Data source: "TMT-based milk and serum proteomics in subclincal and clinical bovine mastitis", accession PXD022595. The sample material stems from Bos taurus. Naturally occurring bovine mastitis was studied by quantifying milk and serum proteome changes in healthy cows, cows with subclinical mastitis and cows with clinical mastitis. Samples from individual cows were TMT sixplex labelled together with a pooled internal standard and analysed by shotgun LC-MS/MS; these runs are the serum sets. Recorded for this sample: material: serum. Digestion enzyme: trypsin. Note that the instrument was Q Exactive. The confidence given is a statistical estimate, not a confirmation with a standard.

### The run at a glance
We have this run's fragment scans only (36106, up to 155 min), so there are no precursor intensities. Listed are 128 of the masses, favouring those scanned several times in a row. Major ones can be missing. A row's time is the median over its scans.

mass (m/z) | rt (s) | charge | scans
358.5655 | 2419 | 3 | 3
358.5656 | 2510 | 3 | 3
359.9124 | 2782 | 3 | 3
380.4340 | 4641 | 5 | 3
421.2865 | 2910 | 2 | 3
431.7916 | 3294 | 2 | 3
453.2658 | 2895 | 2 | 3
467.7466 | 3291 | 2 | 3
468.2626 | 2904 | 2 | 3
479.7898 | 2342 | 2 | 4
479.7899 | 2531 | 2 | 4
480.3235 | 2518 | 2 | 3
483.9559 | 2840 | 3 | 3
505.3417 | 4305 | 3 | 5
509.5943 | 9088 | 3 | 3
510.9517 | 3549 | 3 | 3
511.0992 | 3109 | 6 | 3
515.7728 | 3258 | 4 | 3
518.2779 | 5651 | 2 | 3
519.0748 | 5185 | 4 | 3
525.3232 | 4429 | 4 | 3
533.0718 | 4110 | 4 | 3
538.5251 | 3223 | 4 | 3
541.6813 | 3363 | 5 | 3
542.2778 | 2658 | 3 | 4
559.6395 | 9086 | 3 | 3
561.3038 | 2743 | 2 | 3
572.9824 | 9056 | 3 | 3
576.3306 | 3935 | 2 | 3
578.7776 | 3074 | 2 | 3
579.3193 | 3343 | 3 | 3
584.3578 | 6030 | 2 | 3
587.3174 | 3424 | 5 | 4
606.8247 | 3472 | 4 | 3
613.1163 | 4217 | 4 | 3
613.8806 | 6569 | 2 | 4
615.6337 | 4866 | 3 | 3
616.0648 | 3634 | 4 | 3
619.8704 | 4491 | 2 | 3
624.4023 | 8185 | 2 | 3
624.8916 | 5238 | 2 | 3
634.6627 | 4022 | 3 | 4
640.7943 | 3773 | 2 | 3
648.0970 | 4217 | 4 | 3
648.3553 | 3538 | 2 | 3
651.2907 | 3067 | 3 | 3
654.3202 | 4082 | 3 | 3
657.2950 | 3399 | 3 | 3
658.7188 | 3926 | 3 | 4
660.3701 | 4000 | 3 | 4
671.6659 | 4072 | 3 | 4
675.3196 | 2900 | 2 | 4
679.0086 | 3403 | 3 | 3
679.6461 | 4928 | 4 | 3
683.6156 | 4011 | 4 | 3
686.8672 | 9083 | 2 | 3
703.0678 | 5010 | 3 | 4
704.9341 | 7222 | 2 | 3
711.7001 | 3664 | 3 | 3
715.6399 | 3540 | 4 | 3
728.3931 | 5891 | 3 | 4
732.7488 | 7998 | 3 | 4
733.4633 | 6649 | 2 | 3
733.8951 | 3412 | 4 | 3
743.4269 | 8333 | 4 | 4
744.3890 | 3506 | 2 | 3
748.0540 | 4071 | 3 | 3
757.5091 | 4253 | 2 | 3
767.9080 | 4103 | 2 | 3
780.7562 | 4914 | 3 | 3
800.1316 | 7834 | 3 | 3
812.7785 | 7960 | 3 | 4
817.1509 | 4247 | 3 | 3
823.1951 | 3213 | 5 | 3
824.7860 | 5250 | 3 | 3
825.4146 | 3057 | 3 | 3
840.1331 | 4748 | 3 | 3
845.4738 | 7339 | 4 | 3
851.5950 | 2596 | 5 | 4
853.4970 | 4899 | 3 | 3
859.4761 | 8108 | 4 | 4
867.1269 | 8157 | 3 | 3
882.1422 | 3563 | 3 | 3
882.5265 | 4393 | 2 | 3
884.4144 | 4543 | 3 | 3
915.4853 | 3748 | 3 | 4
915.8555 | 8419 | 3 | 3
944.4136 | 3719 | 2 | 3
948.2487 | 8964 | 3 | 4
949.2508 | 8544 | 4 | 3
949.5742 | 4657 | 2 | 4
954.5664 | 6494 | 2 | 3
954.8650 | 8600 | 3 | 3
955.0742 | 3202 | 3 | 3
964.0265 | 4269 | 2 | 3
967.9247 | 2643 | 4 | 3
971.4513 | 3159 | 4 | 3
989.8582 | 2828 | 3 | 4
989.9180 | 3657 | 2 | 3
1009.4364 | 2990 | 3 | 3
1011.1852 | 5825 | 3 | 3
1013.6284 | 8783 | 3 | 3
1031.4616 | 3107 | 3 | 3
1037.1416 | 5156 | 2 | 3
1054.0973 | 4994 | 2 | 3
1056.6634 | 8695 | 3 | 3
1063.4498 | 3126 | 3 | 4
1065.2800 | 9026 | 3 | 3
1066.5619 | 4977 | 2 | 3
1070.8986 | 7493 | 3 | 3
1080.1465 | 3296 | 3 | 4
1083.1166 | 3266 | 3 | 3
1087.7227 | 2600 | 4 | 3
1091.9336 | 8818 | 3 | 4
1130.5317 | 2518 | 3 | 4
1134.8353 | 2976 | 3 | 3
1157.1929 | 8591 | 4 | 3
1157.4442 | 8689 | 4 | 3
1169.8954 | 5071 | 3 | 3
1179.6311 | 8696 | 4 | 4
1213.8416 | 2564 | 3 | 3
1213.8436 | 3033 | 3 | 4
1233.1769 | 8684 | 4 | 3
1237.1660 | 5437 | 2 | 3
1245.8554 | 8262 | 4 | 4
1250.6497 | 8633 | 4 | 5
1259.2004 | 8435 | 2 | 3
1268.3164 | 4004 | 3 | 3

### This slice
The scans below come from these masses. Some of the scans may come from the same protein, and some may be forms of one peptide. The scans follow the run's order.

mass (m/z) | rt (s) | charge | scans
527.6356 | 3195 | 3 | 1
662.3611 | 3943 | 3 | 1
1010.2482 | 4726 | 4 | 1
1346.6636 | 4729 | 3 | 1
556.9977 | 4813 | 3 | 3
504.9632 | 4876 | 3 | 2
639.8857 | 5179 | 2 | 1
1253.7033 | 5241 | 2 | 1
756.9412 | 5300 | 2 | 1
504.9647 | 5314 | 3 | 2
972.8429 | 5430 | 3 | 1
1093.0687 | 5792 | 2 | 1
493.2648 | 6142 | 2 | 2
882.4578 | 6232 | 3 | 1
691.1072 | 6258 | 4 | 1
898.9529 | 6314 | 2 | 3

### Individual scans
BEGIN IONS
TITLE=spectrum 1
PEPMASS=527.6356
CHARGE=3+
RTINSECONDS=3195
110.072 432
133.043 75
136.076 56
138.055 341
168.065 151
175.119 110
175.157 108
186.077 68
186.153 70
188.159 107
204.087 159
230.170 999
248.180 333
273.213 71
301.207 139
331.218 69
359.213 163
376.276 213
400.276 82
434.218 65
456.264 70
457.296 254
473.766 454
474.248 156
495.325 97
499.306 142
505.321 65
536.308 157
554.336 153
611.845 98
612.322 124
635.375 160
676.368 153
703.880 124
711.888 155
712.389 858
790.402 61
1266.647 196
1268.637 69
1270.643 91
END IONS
Putative peptide: [TMT6plex]-EDK[TMT6plex]DVC[Carbamidomethyl]K[TMT6plex]
Reliability: confident, 99%
Close rivals: n/a
Protein: Albumin (ALB, P02769)
What each peak is:
- y1, 376.276
- y2, 536.308
- y3, 635.375
- y5^2, 554.336
- y6^2, 611.845
- b1, 359.213
- b4^2, 473.766
- a1, 331.218
- C(cam) immonium, 133.043
- intact tag, 230.170

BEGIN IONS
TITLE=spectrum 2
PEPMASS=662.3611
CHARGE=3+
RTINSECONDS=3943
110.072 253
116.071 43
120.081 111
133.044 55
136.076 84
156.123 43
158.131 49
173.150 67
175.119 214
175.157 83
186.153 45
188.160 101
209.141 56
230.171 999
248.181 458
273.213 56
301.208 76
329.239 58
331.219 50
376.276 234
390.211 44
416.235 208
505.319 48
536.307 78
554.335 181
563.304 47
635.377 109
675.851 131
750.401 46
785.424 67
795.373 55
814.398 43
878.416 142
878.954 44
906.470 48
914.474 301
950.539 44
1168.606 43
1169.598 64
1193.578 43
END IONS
Compared with scan 1, the neutral mass is about 404.18 Da heavier. The peaks in common include that scan's y1, y2, y3 and y5^2. Shifted by that mass, divided by the ion's charge: scan 1's b4^2 to 675.851 (b8^2 here).
Putative peptide: [TMT6plex]-ADFAEDK[TMT6plex]DVC[Carbamidomethyl]K[TMT6plex]
Reliability: confident, 99%
Close rivals: n/a
Protein: Albumin (ALB, P02769)
What each peak is:
- y1, 376.276
- y2, 536.307
- y3, 635.377
- y4, 750.401
- y5^2, 554.335
- y9^2, 785.424
- b1, 301.208
- b2, 416.235
- b3, 563.304
- b6, 878.416
- b8^2, 675.851
- a1, 273.213
- F immonium, 120.081
- C(cam) immonium, 133.044
- intact tag, 230.171

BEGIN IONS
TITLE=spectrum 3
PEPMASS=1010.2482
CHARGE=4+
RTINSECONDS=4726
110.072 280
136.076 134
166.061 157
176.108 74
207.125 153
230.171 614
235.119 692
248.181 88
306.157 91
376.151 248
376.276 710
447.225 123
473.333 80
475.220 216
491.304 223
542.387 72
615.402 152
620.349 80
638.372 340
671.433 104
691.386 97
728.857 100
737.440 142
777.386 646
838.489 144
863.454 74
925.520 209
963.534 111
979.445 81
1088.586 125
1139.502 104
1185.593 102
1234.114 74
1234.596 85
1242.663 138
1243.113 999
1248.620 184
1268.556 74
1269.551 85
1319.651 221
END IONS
Putative peptide: LAK[TMT6plex]EYEATLEEC[Carbamidomethyl]C[Carbamidomethyl]AK[TMT6plex]DDPHAC[Carbamidomethyl]YSTVFDK[TMT6plex]
Reliability: confident, 99%
Close rivals: n/a
Protein: Albumin (ALB, P02769)
What each peak is:
- y1, 376.276
- y2, 491.304
- y3, 638.372
- y4, 737.440
- y5, 838.489
- y6, 925.520
- y7, 1088.586
- y8, 1248.620
- y9, 1319.651
- y10^2, 728.857
- y11^2, 777.386
- b3, 542.387
- b4, 671.433
- b6, 963.534
- b16^2, 1185.593
- b17^2, 1243.113
- b17-NH3^2, 1234.596
- PH-CO internal, 207.125
- PH internal, 235.119
- PHA internal, 306.157
- H immonium, 110.072
- Y immonium, 136.076
- intact tag, 230.171

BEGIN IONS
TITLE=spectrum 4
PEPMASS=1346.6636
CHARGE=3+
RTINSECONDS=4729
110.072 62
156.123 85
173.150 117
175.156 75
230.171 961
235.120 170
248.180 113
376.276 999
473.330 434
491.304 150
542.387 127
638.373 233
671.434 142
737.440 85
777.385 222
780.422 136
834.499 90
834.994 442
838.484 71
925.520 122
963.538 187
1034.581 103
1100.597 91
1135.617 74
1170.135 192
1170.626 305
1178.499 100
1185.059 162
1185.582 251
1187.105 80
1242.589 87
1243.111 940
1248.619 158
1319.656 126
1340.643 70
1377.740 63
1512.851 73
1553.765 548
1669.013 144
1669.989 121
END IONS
The same neutral mass as scan 3, in a different charge state and at about the same time. Shared peaks include scan 3's y2, y3, y4, y5, y6, y8, y9 and y11^2.
Putative peptide: LAK[TMT6plex]EYEATLEEC[Carbamidomethyl]C[Carbamidomethyl]AK[TMT6plex]DDPHAC[Carbamidomethyl]YSTVFDK[TMT6plex]
Reliability: confident, 99%
Close rivals: n/a
Protein: Albumin (ALB, P02769)
What each peak is:
- y1, 376.276
- y2, 491.304
- y3, 638.373
- y4, 737.440
- y5, 838.484
- y6, 925.520
- y8, 1248.619
- y9, 1319.656
- y11, 1553.765
- y11^2, 777.385
- b3, 542.387
- b4, 671.434
- b5, 834.499
- b6, 963.538
- b7, 1034.581
- b8, 1135.617
- b10, 1377.740
- b16^2, 1185.582
- b17^2, 1243.111
- parent-H2O^3, 1340.643
- PH internal, 235.120
- H immonium, 110.072
- intact tag, 230.171

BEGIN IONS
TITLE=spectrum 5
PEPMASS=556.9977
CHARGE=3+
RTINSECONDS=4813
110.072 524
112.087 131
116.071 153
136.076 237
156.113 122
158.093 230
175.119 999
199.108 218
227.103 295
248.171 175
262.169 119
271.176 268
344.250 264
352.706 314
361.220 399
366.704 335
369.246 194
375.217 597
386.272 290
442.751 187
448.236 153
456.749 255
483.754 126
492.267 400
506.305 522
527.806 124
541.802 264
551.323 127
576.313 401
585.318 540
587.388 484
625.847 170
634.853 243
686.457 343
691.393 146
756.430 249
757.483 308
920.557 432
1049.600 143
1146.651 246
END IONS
Putative peptide: [TMT6plex]-RHPEYAVSVLLR
Reliability: confident, 99%
Close rivals: n/a
Protein: Albumin (ALB, P02769)
What each peak is:
- y1, 175.119
- y5, 587.388
- y6, 686.457
- y8, 920.557
- y9, 1049.600
- y10, 1146.651
- b1, 386.272
- b2^2, 262.169
- b4^2, 375.217
- b5^2, 456.749
- b6^2, 492.267
- b7^2, 541.802
- b8^2, 585.318
- b9^2, 634.853
- b10^2, 691.393
- y1-NH3, 158.093
- y2-NH3, 271.176
- b2-NH3, 506.305
- b4-NH3^2, 366.704
- b5-NH3^2, 448.236
- b6-NH3^2, 483.754
- b8-H2O^2, 576.313
- b9-H2O^2, 625.847
- parent-NH3^3, 551.323
- PE-CO internal, 199.108
- PE internal, 227.103
- H immonium, 110.072
- R-NH3 immonium, 112.087
- Y immonium, 136.076

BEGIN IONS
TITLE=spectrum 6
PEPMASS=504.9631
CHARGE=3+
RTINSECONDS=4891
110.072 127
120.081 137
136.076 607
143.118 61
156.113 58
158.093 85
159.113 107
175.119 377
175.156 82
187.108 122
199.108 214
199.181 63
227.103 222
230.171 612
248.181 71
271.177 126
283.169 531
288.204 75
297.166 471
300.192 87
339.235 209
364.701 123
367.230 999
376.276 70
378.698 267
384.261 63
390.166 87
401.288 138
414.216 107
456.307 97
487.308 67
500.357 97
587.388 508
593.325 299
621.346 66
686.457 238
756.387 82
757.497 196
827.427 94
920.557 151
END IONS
Against scan 5, the neutral mass is about 156.10 Da lighter. Recurring here: scan 5's y1, y5, y6 and y8. Shifted by that mass, divided by the ion's charge: that scan's b4^2 to 297.166 (b3^2 here), b5^2 to 378.698 (b4^2 here), b6^2 to 414.216 (b5^2 here).
Putative peptide: [TMT6plex]-HPEYAVSVLLR
Reliability: confident, 99%
Close rivals: n/a
Protein: Albumin (ALB, P02769)
What each peak is:
- y1, 175.119
- y2, 288.204
- y3, 401.288
- y4, 500.357
- y5, 587.388
- y6, 686.457
- y7, 757.497
- y8, 920.557
- b1, 367.230
- b3, 593.325
- b3^2, 297.166
- b4, 756.387
- b4^2, 378.698
- b5, 827.427
- b5^2, 414.216
- y1-NH3, 158.093
- y2-NH3, 271.177
- y3-NH3, 384.261
- a1, 339.235
- VS-CO internal, 159.113
- VS internal, 187.108
- PE-CO internal, 199.108
- PE internal, 227.103
- SVL internal, 300.192
- PEY internal, 390.166
- H immonium, 110.072
- Y immonium, 136.076
- intact tag, 230.171

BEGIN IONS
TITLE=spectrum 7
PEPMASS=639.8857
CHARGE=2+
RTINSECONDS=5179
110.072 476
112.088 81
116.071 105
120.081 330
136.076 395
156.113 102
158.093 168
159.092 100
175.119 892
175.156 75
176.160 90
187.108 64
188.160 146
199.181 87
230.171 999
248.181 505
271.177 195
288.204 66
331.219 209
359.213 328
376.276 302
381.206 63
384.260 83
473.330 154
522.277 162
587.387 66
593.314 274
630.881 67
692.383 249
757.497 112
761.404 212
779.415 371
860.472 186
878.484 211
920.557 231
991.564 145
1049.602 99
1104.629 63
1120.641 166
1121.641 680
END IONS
Compared with scan 6, this peptide measures about 234.11 Da lighter. The peaks in common include scan 6's y1, y2, y5, y7 and y8. Moved by the same mass: scan 6's b3 to 359.213 (b1 here), b4 to 522.277 (b2 here), b5 to 593.314 (b3 here).
Putative peptide: [TMT6plex]-EYAVSVLLR
Reliability: confident, 99%
Close rivals: n/a
Protein: Albumin (ALB, P02769)
What each peak is:
- y1, 175.119
- y2, 288.204
- y5, 587.387
- y7, 757.497
- y8, 920.557
- b1, 359.213
- b2, 522.277
- b3, 593.314
- b4, 692.383
- b5, 779.415
- b6, 878.484
- b7, 991.564
- y1-NH3, 158.093
- y2-NH3, 271.177
- y3-NH3, 384.260
- b5-H2O, 761.404
- b6-H2O, 860.472
- a1, 331.219
- parent-H2O^2, 630.881
- VS internal, 187.108
- R-NH3 immonium, 112.088
- Y immonium, 136.076
- intact tag, 230.171

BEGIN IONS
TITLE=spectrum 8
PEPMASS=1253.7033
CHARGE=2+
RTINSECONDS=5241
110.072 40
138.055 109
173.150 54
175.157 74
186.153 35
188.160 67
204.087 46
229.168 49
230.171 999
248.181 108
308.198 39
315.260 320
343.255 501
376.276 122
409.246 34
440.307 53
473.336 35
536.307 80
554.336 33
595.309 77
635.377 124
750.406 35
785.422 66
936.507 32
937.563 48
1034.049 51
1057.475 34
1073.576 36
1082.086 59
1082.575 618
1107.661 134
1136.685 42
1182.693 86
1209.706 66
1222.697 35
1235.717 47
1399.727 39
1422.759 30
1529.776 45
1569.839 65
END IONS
Relative to scan 2, this peptide measures about 521.33 Da heavier. The peaks in common include scan 2's y1, y2, y3, y4 and y9^2. Moved by the same mass, divided by the ion's charge: that scan's b2 to 937.563 (b7 here), b6 to 1399.727 (b11 here), b8^2 to 936.507 (b13^2 here).
Putative peptide: [TMT6plex]-LPPLTADFAEDK[TMT6plex]DVC[Carbamidomethyl]K[TMT6plex]
Reliability: confident, 99%
Close rivals: n/a
Protein: Albumin (ALB, P02769)
What each peak is:
- y1, 376.276
- y2, 536.307
- y3, 635.377
- y4, 750.406
- y5, 1107.661
- y6, 1222.697
- y8, 1422.759
- y9, 1569.839
- y9^2, 785.422
- y14^2, 1034.049
- y15^2, 1082.575
- b1, 343.255
- b2, 440.307
- b7, 937.563
- b11, 1399.727
- b13^2, 936.507
- y15-H2O^2, 1073.576
- a1, 315.260
- PPL internal, 308.198
- PPLT internal, 409.246
- PPLTAD internal, 595.309
- intact tag, 230.171

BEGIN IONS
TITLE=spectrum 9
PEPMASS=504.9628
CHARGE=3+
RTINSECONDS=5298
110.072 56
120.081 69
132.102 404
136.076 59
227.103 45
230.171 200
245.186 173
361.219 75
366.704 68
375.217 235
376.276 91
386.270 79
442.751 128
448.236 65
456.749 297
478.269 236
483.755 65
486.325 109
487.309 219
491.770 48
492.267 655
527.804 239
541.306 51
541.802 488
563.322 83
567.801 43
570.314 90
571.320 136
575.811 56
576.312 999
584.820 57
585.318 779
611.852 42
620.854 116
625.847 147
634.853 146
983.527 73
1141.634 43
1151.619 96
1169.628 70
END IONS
Relative to scan 5, the neutral mass is about 156.10 Da lighter. Shared peaks include scan 5's b1, b4^2, b5^2, b6^2, b7^2, b8^2 and b9^2.
Putative peptide: [TMT6plex]-RHPEYAVSVLL
Reliability: confident, 99%
Close rivals: n/a
Protein: Albumin (ALB, P02769)
What each peak is:
- y1, 132.102
- y2, 245.186
- b1, 386.270
- b4^2, 375.217
- b5^2, 456.749
- b6, 983.527
- b6^2, 492.267
- b7^2, 541.802
- b8, 1169.628
- b8^2, 585.318
- b9^2, 634.853
- b4-NH3^2, 366.704
- b5-NH3^2, 448.236
- b6-NH3^2, 483.755
- b8-H2O, 1151.619
- b8-H2O^2, 576.312
- b9-H2O^2, 625.847
- a8, 1141.634
- PE internal, 227.103
- H immonium, 110.072
- Y immonium, 136.076
- intact tag, 230.171

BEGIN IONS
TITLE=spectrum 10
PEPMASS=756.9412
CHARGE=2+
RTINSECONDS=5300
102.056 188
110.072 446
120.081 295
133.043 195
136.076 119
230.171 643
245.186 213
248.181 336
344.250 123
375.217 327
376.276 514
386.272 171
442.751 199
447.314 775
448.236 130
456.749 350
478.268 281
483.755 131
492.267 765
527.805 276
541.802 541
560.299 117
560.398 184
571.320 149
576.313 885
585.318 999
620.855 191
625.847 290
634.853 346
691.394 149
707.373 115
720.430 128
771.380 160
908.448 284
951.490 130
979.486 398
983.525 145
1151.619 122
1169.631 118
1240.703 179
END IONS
Same neutral mass as scan 9, at another charge and at about the same time. Recurring here: that scan's b5^2, b6, b6^2, b7^2, b8, b8^2, b9^2 and y2.
Putative peptide: [TMT6plex]-RHPEYAVSVLL
Reliability: confident, 99%
Close rivals: n/a
Protein: Albumin (ALB, P02769)
What each peak is:
- y2, 245.186
- b1, 386.272
- b5^2, 456.749
- b6, 983.525
- b6^2, 492.267
- b7^2, 541.802
- b8, 1169.631
- b8^2, 585.318
- b9^2, 634.853
- b10^2, 691.394
- b5-NH3^2, 448.236
- b6-NH3^2, 483.755
- b8-H2O, 1151.619
- b8-H2O^2, 576.313
- b9-H2O^2, 625.847
- E immonium, 102.056
- H immonium, 110.072
- Y immonium, 136.076
- intact tag, 230.171

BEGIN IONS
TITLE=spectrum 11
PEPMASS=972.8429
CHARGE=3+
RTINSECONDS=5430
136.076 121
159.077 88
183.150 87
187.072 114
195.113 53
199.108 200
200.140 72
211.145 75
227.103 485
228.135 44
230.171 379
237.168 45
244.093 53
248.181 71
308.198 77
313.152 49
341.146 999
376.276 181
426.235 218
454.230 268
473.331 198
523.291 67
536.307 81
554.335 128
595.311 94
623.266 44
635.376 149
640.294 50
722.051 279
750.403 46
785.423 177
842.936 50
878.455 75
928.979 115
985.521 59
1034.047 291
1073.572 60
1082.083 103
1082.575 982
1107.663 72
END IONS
Against scan 8, this peptide measures about 410.11 Da heavier. Shared peaks include scan 8's y1, y2, y3, y4, y5, y9^2, y14^2 and y15^2.
Putative peptide: DAIPENLPPLTADFAEDK[TMT6plex]DVC[Carbamidomethyl]K[TMT6plex]
Reliability: confident, 99%
Close rivals: n/a
Protein: Albumin (ALB, P02769)
What each peak is:
- y1, 376.276
- y2, 536.307
- y3, 635.376
- y4, 750.403
- y5, 1107.663
- y5^2, 554.335
- y9^2, 785.423
- y10^2, 842.936
- y11^2, 878.455
- y12^2, 928.979
- y13^2, 985.521
- y14^2, 1034.047
- y15^2, 1082.575
- b2, 187.072
- b6, 640.294
- y15-H2O^2, 1073.572
- b6-NH3, 623.266
- a2, 159.077
- IP-CO internal, 183.150
- PP internal, 195.113
- PE-CO internal, 199.108
- NL-CO internal, 200.140
- IP internal, 211.145
- PE internal, 227.103
- NL internal, 228.135
- EN internal, 244.093
- LPP internal, 308.198
- PEN internal, 341.146
- IPEN internal, 454.230
- PPLTAD internal, 595.311
- intact tag, 230.171

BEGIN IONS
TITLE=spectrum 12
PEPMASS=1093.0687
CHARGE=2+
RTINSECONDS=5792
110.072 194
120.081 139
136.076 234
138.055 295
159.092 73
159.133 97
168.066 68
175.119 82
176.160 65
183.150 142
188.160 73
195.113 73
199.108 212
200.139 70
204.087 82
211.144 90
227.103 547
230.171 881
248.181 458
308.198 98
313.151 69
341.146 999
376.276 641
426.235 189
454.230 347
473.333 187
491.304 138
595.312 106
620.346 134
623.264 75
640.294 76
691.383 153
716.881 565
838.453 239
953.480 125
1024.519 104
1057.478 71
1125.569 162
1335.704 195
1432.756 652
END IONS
Against scan 11, this peptide measures about 731.38 Da lighter. Shared peaks include scan 11's b6 and y1. Shifted by that mass, divided by the ion's charge: scan 11's y15^2 to 716.881 (y11^2 here).
Putative peptide: DAIPENLPPLTADFAEDK[TMT6plex]
Reliability: confident, 99%
Close rivals: n/a
Protein: Albumin (ALB, P02769)
What each peak is:
- y1, 376.276
- y2, 491.304
- y3, 620.346
- y4, 691.383
- y5, 838.453
- y6, 953.480
- y7, 1024.519
- y8, 1125.569
- y10, 1335.704
- y11, 1432.756
- y11^2, 716.881
- b6, 640.294
- b6-NH3, 623.264
- LPP internal, 308.198
- PEN internal, 341.146
- IPEN internal, 454.230
- PPLTAD internal, 595.312
- F immonium, 120.081
- intact tag, 230.171

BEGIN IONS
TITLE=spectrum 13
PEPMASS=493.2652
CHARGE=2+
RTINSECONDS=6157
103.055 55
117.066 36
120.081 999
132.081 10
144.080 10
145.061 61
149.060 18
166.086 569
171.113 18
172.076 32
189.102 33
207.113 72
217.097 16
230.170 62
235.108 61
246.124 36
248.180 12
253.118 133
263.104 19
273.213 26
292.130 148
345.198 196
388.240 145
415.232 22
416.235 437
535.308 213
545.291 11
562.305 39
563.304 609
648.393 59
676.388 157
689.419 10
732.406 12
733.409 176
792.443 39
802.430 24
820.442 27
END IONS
Putative peptide: [TMT6plex]-DAFLGSF
Reliability: confident, 99%
Close rivals: n/a
Protein: Albumin (ALB, P02769)
What each peak is:
- y1, 166.086
- y2, 253.118
- b1, 345.198
- b2, 416.235
- b3, 563.304
- b4, 676.388
- b5, 733.409
- b6, 820.442
- y2-H2O, 235.108
- y3-H2O, 292.130
- b3-H2O, 545.291
- b6-H2O, 802.430
- a2, 388.240
- a3, 535.308
- a4, 648.393
- a6, 792.443
- GS-CO internal, 117.066
- GS internal, 145.061
- LG internal, 171.113
- F immonium, 120.081
- intact tag, 230.170

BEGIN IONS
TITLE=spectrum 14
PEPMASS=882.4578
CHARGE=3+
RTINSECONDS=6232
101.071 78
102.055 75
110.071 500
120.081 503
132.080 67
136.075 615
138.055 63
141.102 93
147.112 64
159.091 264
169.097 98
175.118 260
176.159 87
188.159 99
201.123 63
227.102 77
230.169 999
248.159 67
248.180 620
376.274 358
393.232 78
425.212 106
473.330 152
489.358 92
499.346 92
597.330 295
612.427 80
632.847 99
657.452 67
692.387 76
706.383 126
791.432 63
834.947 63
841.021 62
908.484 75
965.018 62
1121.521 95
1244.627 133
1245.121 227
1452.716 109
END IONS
Putative peptide: [TMT6plex]-YQEAK[TMT6plex]DAFLGSFLYEYSR
Reliability: confident, 99%
Close rivals: n/a
Protein: Albumin (ALB, P02769)
What each peak is:
- y1, 175.118
- y3, 425.212
- y9, 1121.521
- y12, 1452.716
- b1, 393.232
- b6^2, 597.330
- b7^2, 632.847
- b8^2, 706.383
- b10^2, 791.432
- b11^2, 834.947
- b12^2, 908.484
- b13^2, 965.018
- Q immonium, 101.071
- E immonium, 102.055
- F immonium, 120.081
- Y immonium, 136.075
- intact tag, 230.169

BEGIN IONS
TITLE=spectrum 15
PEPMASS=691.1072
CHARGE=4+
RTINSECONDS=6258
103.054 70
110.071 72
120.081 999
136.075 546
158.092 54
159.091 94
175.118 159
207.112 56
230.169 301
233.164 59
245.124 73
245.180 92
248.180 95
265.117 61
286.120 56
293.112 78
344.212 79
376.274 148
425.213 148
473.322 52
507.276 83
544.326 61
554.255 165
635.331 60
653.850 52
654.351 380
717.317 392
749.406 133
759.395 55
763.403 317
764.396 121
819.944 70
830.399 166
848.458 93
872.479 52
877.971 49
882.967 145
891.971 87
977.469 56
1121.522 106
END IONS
Putative peptide: [TMT6plex]-NYQEAK[TMT6plex]DAFLGSFLYEYSR picked at isotope +2
Reliability: confident, 99%
Close rivals: n/a
Protein: Albumin (ALB, P02769)
What each peak is:
- y1, 175.118
- y3, 425.213
- y4, 554.255
- y5, 717.317
- y6, 830.399
- y7, 977.469
- y9, 1121.522
- b1, 344.212
- b2, 507.276
- b3, 635.331
- b7^2, 654.351
- b9^2, 763.403
- b10^2, 819.944
- b11^2, 848.458
- b12^2, 891.971
- y1-NH3, 158.092
- y2-NH3, 245.124
- b12-H2O^2, 882.967
- YE-CO internal, 265.117
- YE internal, 293.112
- AK[TMT6plex]D internal, 544.326
- F immonium, 120.081
- Y immonium, 136.075
- intact tag, 230.169

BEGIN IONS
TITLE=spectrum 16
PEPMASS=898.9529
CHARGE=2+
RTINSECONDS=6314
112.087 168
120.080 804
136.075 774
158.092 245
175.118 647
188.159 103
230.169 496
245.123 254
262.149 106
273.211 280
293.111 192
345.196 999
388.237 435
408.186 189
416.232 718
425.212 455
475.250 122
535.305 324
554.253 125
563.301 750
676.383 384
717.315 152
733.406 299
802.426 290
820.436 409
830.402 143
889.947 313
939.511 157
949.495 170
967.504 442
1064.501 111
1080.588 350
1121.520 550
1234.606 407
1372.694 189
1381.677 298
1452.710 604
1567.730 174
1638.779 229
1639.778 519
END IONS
Relative to scan 13, the neutral mass is about 811.38 Da heavier. The peaks in common include that scan's b1, b2, b3, b4, b5 and b6. Moved by the same mass: scan 13's y2 to 1064.501 (y8 here).
Putative peptide: [TMT6plex]-DAFLGSFLYEYSR
Reliability: fairly confident, 90%
Close rivals: n/a
Protein: Albumin (ALB, P02769)
What each peak is:
- y1, 175.118
- y2, 262.149
- y3, 425.212
- y4, 554.253
- y5, 717.315
- y6, 830.402
- y8, 1064.501
- y9, 1121.520
- y10, 1234.606
- y11, 1381.677
- y12, 1452.710
- b1, 345.196
- b2, 416.232
- b3, 563.301
- b4, 676.383
- b5, 733.406
- b6, 820.436
- b7, 967.504
- b8, 1080.588
- b10, 1372.694
- y1-NH3, 158.092
- y2-NH3, 245.123
- y3-NH3, 408.186
- b6-H2O, 802.426
- b7-H2O, 949.495
- a2, 388.237
- a3, 535.305
- a7, 939.511
- parent-H2O^2, 889.947
- YE internal, 293.111
- R-NH3 immonium, 112.087
- F immonium, 120.080
- Y immonium, 136.075
- intact tag, 230.169

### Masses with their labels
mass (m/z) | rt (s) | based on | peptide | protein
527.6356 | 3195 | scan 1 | [TMT6plex]-EDK[TMT6plex]DVC[Carbamidomethyl]K[TMT6plex] | ALB
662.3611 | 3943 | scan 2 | [TMT6plex]-ADFAEDK[TMT6plex]DVC[Carbamidomethyl]K[TMT6plex] | ALB
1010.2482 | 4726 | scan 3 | LAK[TMT6plex]EYEATLEEC[Carbamidomethyl]C[Carbamidomethyl]AK[TMT6plex]DDPHAC[Carbamidomethyl]YSTVFDK[TMT6plex] | ALB
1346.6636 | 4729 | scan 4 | LAK[TMT6plex]EYEATLEEC[Carbamidomethyl]C[Carbamidomethyl]AK[TMT6plex]DDPHAC[Carbamidomethyl]YSTVFDK[TMT6plex] | ALB
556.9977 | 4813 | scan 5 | [TMT6plex]-RHPEYAVSVLLR | ALB
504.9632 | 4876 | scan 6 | [TMT6plex]-HPEYAVSVLLR | ALB
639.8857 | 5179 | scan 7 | [TMT6plex]-EYAVSVLLR | ALB
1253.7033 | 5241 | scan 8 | [TMT6plex]-LPPLTADFAEDK[TMT6plex]DVC[Carbamidomethyl]K[TMT6plex] | ALB
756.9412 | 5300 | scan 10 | [TMT6plex]-RHPEYAVSVLL | ALB
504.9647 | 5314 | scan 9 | [TMT6plex]-RHPEYAVSVLL | ALB
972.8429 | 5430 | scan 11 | DAIPENLPPLTADFAEDK[TMT6plex]DVC[Carbamidomethyl]K[TMT6plex] | ALB
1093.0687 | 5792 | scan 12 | DAIPENLPPLTADFAEDK[TMT6plex] | ALB
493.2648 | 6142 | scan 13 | [TMT6plex]-DAFLGSF | ALB
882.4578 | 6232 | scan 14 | [TMT6plex]-YQEAK[TMT6plex]DAFLGSFLYEYSR | ALB
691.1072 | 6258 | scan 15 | [TMT6plex]-NYQEAK[TMT6plex]DAFLGSFLYEYSR picked at isotope +2 | ALB
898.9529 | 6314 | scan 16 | [TMT6plex]-DAFLGSFLYEYSR | ALB

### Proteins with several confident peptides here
- Scans 1, 2, 3, 4, 5, 6, 7, 8, 9, 10, 11, 12, 13, 14, 15 and 16: 14 peptides of Albumin (ALB, P02769). These scans cover residues 319-399 of its 607 residues.